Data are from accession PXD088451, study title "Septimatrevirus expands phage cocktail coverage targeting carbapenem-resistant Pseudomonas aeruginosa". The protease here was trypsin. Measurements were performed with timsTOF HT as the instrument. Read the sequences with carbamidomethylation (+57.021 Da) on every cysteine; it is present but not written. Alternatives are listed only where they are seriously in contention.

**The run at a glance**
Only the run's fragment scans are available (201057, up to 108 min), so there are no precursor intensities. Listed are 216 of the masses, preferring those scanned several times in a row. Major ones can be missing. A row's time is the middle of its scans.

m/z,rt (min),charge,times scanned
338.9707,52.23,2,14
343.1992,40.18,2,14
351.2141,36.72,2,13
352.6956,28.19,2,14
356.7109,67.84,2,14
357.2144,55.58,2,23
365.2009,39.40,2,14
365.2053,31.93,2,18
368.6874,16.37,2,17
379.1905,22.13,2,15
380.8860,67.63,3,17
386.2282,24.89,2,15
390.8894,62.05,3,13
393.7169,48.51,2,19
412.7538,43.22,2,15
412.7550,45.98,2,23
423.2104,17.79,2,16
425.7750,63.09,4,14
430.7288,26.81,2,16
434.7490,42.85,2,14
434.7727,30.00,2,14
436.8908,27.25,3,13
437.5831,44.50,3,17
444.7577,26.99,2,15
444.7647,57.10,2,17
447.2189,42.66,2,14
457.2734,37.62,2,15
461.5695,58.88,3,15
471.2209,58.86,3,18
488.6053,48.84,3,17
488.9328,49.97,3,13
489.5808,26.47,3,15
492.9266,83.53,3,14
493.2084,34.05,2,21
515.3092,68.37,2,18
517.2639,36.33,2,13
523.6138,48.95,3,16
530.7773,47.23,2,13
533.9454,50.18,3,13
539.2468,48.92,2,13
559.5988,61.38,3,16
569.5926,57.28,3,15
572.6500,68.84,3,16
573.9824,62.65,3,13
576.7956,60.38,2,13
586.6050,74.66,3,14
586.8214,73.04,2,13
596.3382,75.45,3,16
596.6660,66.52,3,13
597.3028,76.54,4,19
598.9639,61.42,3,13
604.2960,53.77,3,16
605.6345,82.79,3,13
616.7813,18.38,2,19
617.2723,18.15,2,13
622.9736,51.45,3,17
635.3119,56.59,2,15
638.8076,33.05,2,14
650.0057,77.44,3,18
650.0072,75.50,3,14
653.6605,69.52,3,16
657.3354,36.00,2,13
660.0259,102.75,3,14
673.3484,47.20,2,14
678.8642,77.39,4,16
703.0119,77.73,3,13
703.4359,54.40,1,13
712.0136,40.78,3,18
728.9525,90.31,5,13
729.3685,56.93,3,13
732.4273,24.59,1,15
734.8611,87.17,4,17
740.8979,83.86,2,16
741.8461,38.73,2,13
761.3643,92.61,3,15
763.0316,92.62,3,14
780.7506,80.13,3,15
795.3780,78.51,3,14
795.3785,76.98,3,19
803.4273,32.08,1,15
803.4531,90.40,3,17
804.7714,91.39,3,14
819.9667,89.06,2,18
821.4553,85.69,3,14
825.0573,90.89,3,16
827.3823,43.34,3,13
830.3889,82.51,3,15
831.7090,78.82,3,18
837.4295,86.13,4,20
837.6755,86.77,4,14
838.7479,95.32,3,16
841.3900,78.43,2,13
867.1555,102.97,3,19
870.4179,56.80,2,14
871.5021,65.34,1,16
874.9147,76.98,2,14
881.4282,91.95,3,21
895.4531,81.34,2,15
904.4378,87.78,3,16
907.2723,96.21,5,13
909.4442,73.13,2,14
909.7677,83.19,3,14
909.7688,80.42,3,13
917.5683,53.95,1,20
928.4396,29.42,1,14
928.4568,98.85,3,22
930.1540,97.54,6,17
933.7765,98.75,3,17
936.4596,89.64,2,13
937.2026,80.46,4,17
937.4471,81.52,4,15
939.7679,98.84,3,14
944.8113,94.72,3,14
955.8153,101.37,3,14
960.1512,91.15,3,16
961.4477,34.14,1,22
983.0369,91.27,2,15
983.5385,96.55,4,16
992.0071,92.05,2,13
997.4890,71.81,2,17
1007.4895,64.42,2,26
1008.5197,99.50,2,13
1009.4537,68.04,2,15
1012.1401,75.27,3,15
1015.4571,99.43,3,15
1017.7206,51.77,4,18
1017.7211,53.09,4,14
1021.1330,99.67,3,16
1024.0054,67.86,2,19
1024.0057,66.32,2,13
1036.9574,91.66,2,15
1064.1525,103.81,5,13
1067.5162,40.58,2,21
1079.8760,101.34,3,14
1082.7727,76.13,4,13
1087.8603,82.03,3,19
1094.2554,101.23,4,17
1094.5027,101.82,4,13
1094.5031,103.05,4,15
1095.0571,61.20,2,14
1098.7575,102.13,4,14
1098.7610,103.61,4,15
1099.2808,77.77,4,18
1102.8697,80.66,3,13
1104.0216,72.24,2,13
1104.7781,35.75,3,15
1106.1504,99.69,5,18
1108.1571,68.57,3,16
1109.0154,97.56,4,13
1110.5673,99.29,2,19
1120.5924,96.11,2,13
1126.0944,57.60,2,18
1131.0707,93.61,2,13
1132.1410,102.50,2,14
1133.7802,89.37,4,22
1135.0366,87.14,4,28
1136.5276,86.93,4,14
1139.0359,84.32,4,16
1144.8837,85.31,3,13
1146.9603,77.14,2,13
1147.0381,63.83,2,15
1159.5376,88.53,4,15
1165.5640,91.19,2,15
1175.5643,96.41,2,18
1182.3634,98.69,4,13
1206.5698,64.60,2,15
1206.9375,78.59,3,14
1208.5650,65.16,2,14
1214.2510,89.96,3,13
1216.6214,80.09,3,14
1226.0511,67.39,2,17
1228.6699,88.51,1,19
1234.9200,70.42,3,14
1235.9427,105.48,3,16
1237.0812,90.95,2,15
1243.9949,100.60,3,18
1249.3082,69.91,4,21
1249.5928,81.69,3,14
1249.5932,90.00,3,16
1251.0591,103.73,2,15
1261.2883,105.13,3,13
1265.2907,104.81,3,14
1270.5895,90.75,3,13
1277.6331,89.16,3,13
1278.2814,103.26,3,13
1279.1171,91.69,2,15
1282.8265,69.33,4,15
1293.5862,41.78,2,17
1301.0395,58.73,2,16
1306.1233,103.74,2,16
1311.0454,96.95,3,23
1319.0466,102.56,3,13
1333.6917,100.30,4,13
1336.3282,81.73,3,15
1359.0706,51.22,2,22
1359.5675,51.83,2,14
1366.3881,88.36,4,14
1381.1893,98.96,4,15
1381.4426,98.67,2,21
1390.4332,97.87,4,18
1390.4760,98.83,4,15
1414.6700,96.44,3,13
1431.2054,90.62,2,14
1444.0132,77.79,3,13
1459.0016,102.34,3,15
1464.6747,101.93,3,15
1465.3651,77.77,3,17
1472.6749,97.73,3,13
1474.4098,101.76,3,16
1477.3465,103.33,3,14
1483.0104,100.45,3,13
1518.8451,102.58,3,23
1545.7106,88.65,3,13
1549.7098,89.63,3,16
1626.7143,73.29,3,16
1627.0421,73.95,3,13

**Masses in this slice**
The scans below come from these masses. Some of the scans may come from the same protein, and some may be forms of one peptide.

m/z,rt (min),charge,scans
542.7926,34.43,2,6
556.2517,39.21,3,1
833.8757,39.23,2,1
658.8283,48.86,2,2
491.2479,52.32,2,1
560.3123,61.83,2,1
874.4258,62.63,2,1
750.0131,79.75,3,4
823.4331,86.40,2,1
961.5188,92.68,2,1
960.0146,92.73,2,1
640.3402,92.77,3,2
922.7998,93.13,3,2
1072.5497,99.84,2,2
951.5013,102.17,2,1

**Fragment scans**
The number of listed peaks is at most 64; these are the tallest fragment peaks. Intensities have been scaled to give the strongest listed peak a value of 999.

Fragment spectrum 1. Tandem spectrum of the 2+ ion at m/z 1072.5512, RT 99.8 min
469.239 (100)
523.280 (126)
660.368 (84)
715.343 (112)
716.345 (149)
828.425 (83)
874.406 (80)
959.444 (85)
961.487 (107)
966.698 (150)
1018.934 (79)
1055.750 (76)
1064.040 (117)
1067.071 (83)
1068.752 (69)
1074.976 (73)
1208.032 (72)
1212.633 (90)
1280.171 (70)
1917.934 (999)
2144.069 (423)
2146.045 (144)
Best hit: LLPGMFANLEVMLPGEEQR (60%)
Labelled peaks: 715.343 (y6); 828.425 (y7); 959.444 (y8); 1917.934 (y17); 1064.040 (precursor-NH3++)

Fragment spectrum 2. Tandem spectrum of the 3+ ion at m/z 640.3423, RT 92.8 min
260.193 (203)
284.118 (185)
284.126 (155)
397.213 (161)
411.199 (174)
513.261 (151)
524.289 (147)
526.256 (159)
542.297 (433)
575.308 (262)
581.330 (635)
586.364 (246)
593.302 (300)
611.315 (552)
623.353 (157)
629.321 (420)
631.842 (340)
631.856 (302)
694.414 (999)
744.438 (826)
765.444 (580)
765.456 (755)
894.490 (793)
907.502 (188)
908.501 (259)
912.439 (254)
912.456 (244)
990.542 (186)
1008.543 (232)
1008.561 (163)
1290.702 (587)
Best hit: QAAGTLSPADLEALSAYLK (90%)
Labelled peaks: 260.193 (y2); 581.330 (y5); 694.414 (y6); 765.456 (y7); 894.490 (y8); 1290.702 (y12); 542.297 (b6); 629.321 (b7); 912.439 (b10); 990.542 (y9-NH3); 411.199 (b5-H2O); 524.289 (b6-H2O); 611.315 (b7-H2O); 284.126 (internal PAD)

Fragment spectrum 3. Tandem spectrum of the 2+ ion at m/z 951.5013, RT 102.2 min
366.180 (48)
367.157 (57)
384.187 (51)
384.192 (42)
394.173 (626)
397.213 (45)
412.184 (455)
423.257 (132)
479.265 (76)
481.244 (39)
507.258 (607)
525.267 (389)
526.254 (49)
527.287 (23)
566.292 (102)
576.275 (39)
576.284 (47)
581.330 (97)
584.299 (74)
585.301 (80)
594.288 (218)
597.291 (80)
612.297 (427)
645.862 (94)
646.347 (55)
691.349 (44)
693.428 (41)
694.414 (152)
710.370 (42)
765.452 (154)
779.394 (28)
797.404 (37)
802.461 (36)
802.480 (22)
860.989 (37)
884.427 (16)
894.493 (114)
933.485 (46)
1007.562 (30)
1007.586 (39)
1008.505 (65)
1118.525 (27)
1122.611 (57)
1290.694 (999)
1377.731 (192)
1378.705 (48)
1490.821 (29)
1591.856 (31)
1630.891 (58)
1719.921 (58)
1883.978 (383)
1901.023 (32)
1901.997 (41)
Relative to scan 2, the neutral mass is about 17.02 Da lighter. Shared peaks include that scan's y5, y6, y7, y8 and y12. Shifted by that mass: that scan's b6 to 525.267, b7 to 612.297.
Best hit: [-17.0265]-QAAGTLSPADLEALSAYLK (99%)
Labelled peaks: 423.257 (y3); 581.330 (y5); 694.414 (y6); 765.452 (y7); 894.493 (y8); 1007.586 (y9); 1122.611 (y10); 1290.694 (y12); 645.862 (y12++); 1377.731 (y13); 1490.821 (y14); 1591.856 (y15); 1719.921 (y17); 412.184 (b5); 525.267 (b6); 612.297 (b7); 1008.505 (b11); 1630.891 (y16-H2O); 394.173 (b5-H2O); 507.258 (b6-H2O); 594.288 (b7-H2O); 691.349 (b8-H2O); 384.187 (a5); 1901.997 (precursor); 526.254 (internal PADLE); 597.291 (internal PADLEA)

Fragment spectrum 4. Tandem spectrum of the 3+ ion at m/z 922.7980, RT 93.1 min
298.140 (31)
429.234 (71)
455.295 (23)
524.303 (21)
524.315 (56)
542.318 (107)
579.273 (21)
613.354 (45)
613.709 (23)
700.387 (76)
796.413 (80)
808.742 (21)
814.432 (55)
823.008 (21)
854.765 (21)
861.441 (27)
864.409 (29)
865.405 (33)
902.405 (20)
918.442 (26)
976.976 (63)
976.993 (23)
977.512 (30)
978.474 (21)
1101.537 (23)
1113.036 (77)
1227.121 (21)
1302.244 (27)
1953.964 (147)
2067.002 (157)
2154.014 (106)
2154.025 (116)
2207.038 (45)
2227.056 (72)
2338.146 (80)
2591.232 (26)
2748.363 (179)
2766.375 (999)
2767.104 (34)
Best hit: VSELLASNPSFVFFSLRPDSDEGPR (60%)
Labelled peaks: 976.976 (y17++); 2067.002 (y18); 2154.025 (y19); 1113.036 (y20++); 2338.146 (y21); 429.234 (b4); 542.318 (b5); 613.354 (b6); 700.387 (b7); 814.432 (b8); 2207.038 (y20-H2O); 298.140 (b3-H2O); 524.303 (b5-H2O); 796.413 (b8-H2O); 2766.375 (precursor)

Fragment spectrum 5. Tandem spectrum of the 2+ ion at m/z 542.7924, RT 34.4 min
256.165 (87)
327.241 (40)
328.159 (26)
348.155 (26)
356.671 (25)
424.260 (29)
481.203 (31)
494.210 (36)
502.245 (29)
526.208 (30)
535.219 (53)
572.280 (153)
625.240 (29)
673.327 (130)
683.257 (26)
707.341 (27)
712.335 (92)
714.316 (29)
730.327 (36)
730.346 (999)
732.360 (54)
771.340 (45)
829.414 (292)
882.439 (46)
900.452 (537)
Best hit: AIAVGTGNPER (99%)
Labelled peaks: 572.280 (y5); 673.327 (y6); 730.346 (y7); 829.414 (y8); 900.452 (y9); 256.165 (b3); 328.159 (y6-H2O++); 712.335 (y7-H2O); 356.671 (y7-H2O++); 882.439 (y9-H2O)

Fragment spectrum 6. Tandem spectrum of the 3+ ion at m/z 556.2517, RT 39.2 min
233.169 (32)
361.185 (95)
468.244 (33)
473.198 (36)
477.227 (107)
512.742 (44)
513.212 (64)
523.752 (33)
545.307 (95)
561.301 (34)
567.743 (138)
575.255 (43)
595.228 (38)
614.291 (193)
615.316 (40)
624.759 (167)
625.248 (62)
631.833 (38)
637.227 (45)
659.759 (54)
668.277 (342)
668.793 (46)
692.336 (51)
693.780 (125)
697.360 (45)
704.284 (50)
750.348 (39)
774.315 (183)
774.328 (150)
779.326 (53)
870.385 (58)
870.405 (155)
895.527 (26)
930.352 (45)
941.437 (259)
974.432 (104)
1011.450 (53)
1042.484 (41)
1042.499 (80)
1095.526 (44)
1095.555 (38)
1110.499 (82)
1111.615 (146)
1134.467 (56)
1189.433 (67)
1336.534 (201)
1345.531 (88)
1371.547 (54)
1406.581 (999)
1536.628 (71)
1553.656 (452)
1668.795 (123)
Best hit: LFASNCSICHGSDAK (99%)
Labelled peaks: 477.227 (y5); 614.291 (y6); 774.315 (y7); 974.432 (y9); 1134.467 (y10); 567.743 (y10++); 624.759 (y11++); 668.277 (y12++); 1406.581 (y13); 1553.656 (y14); 870.385 (y8-NH3); 659.759 (y12-NH3++); 1536.628 (y14-NH3); 233.169 (a2)

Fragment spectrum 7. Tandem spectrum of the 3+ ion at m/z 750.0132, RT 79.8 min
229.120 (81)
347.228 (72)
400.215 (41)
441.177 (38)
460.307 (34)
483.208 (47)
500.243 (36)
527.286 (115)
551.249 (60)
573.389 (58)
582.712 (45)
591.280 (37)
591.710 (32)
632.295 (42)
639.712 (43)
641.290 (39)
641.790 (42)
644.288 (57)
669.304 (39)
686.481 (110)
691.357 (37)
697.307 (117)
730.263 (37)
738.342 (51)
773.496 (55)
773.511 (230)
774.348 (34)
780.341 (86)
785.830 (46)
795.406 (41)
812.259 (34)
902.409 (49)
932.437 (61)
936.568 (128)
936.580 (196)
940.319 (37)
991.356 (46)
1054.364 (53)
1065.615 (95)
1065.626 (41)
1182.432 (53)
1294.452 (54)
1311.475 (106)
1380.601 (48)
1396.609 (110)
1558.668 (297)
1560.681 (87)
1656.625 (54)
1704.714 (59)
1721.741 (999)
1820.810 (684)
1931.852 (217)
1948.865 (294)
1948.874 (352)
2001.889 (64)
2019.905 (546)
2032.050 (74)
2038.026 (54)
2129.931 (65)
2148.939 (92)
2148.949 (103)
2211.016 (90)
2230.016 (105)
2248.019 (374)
Best hit: VEAQVYYNYADHIMDNFR (99%)
Labelled peaks: 932.437 (y7); 641.290 (y10++); 1558.668 (y12); 1721.741 (y13); 1820.810 (y14); 1948.865 (y15); 2019.905 (y16); 2148.949 (y17); 229.120 (b2); 527.286 (b5); 1704.714 (y13-NH3); 1931.852 (y15-NH3); 2001.889 (y16-H2O); 2248.019 (precursor); 441.177 (internal YYN); 641.790 (y10++ isotope)

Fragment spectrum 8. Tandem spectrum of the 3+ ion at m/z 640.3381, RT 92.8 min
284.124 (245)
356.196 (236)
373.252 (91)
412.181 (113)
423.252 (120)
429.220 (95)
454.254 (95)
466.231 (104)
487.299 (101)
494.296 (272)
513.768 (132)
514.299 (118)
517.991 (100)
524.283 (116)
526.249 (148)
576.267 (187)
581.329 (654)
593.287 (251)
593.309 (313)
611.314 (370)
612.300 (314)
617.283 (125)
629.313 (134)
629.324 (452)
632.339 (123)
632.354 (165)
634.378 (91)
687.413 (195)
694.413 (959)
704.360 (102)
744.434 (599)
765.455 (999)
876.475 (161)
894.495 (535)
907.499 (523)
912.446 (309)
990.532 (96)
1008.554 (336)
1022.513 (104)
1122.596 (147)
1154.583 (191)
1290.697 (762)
The same precursor as scan 2 and at about the same time. The peaks in common include scan 2's b7, b10, y5, y6, y7, y8 and y12.
Best hit: QAAGTLSPADLEALSAYLK (90%)
Labelled peaks: 423.252 (y3); 494.296 (y4); 581.329 (y5); 694.413 (y6); 765.455 (y7); 894.495 (y8); 1122.596 (y10); 1290.697 (y12); 629.324 (b7); 912.446 (b10); 1154.583 (b12); 876.475 (y8-H2O); 990.532 (y9-NH3); 412.181 (b5-NH3); 524.283 (b6-H2O); 611.314 (b7-H2O); 612.300 (b7-NH3); 284.124 (internal PAD); 526.249 (internal PADLE)

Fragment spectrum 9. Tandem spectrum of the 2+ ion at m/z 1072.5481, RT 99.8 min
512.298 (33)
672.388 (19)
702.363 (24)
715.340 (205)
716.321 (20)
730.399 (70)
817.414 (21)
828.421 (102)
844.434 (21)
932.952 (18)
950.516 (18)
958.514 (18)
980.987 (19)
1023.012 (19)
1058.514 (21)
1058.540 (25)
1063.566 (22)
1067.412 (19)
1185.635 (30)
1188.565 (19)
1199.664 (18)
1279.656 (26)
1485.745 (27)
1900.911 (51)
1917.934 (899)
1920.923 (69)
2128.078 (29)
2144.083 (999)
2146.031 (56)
Best hit: LLPGMFANLEVMLPGEEQR (99%)
Labelled peaks: 715.340 (y6); 828.421 (y7); 1058.540 (y9); 1485.745 (y13); 1917.934 (y17); 512.298 (b5); 730.399 (b7); 844.434 (b8); 1185.635 (b11); 1900.911 (y17-NH3); 1063.566 (precursor-H2O++)

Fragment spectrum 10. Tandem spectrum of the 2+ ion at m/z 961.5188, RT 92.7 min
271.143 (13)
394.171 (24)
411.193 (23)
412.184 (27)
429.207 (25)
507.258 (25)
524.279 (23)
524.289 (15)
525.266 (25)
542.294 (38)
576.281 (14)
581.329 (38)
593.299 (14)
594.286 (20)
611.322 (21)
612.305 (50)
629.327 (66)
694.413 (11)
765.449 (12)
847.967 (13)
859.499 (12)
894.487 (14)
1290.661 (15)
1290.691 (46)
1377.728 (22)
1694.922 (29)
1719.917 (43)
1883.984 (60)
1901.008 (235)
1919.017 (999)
Best hit: QAAGTLSPADLEALSAYLK via the M+3 peak (99%)
Labelled peaks: 581.329 (y5); 694.413 (y6); 765.449 (y7); 894.487 (y8); 1290.691 (y12); 1377.728 (y13); 1719.917 (y17); 271.143 (b3); 429.207 (b5); 542.294 (b6); 629.327 (b7); 411.193 (b5-H2O); 412.184 (b5-NH3); 524.279 (b6-H2O); 525.266 (b6-NH3); 611.322 (b7-H2O); 612.305 (b7-NH3); 1919.017 (precursor)

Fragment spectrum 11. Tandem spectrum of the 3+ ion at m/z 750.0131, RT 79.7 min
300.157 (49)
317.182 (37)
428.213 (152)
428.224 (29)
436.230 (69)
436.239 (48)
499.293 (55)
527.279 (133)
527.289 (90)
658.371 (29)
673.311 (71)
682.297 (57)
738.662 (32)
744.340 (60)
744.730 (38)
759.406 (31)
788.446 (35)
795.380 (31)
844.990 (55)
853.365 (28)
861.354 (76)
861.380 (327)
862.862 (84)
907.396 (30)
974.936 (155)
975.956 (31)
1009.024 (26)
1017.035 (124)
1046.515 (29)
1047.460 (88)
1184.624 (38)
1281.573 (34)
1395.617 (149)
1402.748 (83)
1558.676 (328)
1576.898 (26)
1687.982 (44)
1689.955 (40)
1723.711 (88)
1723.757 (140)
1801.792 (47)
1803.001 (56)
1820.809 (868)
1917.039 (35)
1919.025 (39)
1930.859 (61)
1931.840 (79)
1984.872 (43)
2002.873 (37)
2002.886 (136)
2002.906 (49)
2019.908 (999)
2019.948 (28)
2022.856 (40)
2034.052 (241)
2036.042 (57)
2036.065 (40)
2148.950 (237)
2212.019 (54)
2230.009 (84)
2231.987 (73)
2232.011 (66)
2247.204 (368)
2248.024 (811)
The same precursor as scan 7 and at about the same time. The peaks in common include scan 7's b5, y12, y14, y16 and y17.
Best hit: VEAQVYYNYADHIMDNFR (99%)
Labelled peaks: 436.230 (y3); 682.297 (y5); 795.380 (y6); 1047.460 (y8); 1281.573 (y10); 1395.617 (y11); 1558.676 (y12); 861.380 (y13++); 1820.809 (y14); 974.936 (y15++); 2019.908 (y16); 2148.950 (y17); 300.157 (b3); 428.213 (b4); 527.279 (b5); 1930.859 (y15-H2O); 1931.840 (y15-NH3); 2002.873 (y16-NH3); 673.311 (b6-NH3); 744.340 (precursor-NH3+++); 2248.024 (precursor)

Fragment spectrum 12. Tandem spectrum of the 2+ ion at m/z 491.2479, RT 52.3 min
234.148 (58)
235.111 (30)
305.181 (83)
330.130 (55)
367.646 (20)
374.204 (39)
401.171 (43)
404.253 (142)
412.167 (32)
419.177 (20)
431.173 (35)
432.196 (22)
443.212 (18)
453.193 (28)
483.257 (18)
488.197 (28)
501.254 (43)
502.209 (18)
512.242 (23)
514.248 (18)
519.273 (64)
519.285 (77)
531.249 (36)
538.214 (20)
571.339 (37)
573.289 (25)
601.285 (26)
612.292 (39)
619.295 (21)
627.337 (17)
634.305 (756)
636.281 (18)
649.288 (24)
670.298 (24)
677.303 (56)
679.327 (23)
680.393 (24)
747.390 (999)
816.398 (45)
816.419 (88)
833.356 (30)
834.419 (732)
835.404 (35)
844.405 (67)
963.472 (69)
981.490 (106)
Best hit: FSIDDVASK (99%)
Labelled peaks: 234.148 (y2); 305.181 (y3); 404.253 (y4); 519.273 (y5); 634.305 (y6); 747.390 (y7); 374.204 (y7++); 834.419 (y8); 235.111 (b2); 677.303 (b6); 816.419 (y8-H2O); 981.490 (precursor); 330.130 (internal DDV); 401.171 (internal DDVA); 443.212 (internal IDDV)

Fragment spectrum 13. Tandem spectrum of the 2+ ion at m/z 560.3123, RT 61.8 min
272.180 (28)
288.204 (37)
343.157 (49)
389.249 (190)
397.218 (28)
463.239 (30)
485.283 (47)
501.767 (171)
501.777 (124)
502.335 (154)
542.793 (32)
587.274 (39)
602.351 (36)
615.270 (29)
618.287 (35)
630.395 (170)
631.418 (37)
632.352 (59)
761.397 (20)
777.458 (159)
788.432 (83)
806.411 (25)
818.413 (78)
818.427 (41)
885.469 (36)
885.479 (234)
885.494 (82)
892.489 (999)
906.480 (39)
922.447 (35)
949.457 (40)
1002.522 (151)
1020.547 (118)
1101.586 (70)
Best hit: VQDFQITLR (99%)
Labelled peaks: 288.204 (y2); 389.249 (y3); 502.335 (y4); 630.395 (y5); 777.458 (y6); 892.489 (y7); 1020.547 (y8); 343.157 (b3); 618.287 (b5); 1002.522 (y8-H2O); 501.767 (y8-H2O++)

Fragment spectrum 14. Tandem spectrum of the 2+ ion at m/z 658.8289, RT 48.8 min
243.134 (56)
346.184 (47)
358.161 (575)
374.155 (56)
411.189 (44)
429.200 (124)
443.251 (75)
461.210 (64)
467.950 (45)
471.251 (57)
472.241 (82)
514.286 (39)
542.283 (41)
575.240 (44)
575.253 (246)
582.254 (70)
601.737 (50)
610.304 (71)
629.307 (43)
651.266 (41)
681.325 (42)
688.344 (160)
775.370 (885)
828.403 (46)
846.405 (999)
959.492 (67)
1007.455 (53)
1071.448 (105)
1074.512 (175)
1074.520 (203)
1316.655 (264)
Best hit: LEDIASLNDGNR (99%)
Labelled peaks: 346.184 (y3); 461.210 (y4); 575.253 (y5); 688.344 (y6); 775.370 (y7); 846.405 (y8); 959.492 (y9); 1074.520 (y10); 243.134 (b2); 358.161 (b3); 471.251 (b4); 542.283 (b5); 828.403 (y8-H2O); 443.251 (a4); 514.286 (a5); 429.200 (internal EDIA)

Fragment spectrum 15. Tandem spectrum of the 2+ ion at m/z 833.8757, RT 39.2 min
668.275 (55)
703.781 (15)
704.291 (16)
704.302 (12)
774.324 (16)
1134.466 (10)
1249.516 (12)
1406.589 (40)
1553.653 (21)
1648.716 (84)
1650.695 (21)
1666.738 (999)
The same neutral mass as scan 6, at another charge and at about the same time. The peaks in common include scan 6's y7, y10, y12++, y13 and y14.
Best hit: LFASNCSICHGSDAK (90%)
Labelled peaks: 774.324 (y7); 1134.466 (y10); 668.275 (y12++); 1406.589 (y13); 703.781 (y13++); 1553.653 (y14); 1666.738 (precursor)

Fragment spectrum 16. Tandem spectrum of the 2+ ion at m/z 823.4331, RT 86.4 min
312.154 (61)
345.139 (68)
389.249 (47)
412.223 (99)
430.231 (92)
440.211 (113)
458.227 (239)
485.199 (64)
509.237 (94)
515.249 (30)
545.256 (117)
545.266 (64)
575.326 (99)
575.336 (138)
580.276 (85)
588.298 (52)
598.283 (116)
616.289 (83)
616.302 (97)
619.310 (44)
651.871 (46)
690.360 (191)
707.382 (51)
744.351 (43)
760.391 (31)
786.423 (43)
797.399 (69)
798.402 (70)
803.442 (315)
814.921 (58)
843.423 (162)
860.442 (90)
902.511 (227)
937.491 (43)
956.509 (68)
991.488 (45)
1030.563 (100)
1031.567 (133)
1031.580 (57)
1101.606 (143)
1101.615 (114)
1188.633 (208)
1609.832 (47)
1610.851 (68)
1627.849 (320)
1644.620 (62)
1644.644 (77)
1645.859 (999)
Best hit: AGDTLSAQVLDWTLR (99%)
Labelled peaks: 389.249 (y3); 575.326 (y4); 690.360 (y5); 803.442 (y6); 902.511 (y7); 1030.563 (y8); 1101.606 (y9); 1188.633 (y10); 345.139 (b4); 458.227 (b5); 545.256 (b6); 616.289 (b7); 744.351 (b8); 843.423 (b9); 956.509 (b10); 786.423 (y6-NH3); 440.211 (b5-H2O); 598.283 (b7-H2O); 430.231 (a5); 588.298 (a7); 814.921 (precursor-NH3++); 1645.859 (precursor)

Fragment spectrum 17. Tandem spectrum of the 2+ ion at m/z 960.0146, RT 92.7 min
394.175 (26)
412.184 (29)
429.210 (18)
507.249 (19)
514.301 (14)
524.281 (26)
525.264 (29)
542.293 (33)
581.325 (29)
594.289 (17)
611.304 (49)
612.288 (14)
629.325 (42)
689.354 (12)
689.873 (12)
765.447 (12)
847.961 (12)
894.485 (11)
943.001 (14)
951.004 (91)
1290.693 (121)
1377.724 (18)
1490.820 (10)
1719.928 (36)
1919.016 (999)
Same neutral mass as scan 2, in a different charge state and at about the same time. Recurring here: that scan's b6, b7, y5, y7, y8 and y12.
Best hit: QAAGTLSPADLEALSAYLK (90%)
Labelled peaks: 581.325 (y5); 765.447 (y7); 894.485 (y8); 1290.693 (y12); 1377.724 (y13); 689.354 (y13++); 1490.820 (y14); 1719.928 (y17); 429.210 (b5); 542.293 (b6); 629.325 (b7); 412.184 (b5-NH3); 524.281 (b6-H2O); 525.264 (b6-NH3); 611.304 (b7-H2O); 612.288 (b7-NH3); 514.301 (a6); 951.004 (precursor-H2O++); 1919.016 (precursor)

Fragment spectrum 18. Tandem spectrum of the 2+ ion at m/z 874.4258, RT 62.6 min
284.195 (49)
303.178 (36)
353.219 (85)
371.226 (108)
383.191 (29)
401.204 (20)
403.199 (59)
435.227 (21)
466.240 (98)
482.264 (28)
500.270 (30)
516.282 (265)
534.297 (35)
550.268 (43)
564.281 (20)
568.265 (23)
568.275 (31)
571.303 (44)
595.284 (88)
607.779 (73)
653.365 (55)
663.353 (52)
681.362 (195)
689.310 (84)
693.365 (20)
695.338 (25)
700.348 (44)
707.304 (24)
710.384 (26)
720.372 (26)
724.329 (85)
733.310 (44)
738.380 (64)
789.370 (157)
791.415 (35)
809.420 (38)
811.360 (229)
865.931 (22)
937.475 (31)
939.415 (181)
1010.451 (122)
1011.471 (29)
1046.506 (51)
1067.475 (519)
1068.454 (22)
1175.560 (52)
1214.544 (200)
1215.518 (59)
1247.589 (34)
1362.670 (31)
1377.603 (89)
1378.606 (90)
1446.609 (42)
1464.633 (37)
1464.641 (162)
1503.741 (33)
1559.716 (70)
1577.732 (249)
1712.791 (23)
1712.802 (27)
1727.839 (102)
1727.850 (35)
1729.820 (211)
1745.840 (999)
Best hit: none found

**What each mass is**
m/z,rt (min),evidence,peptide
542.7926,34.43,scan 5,AIAVGTGNPER
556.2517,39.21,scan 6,LFASNCSICHGSDAK
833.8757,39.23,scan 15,LFASNCSICHGSDAK
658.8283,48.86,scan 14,LEDIASLNDGNR
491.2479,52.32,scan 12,FSIDDVASK
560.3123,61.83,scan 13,VQDFQITLR
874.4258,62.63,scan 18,unassigned
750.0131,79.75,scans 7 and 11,VEAQVYYNYADHIMDNFR
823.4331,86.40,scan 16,AGDTLSAQVLDWTLR
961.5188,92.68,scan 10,QAAGTLSPADLEALSAYLK via the M+3 peak
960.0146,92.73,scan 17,QAAGTLSPADLEALSAYLK
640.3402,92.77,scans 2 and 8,QAAGTLSPADLEALSAYLK
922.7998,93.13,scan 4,VSELLASNPSFVFFSLRPDSDEGPR (uncertain)
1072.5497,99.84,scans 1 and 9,LLPGMFANLEVMLPGEEQR
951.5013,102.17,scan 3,[-17.0265]-QAAGTLSPADLEALSAYLK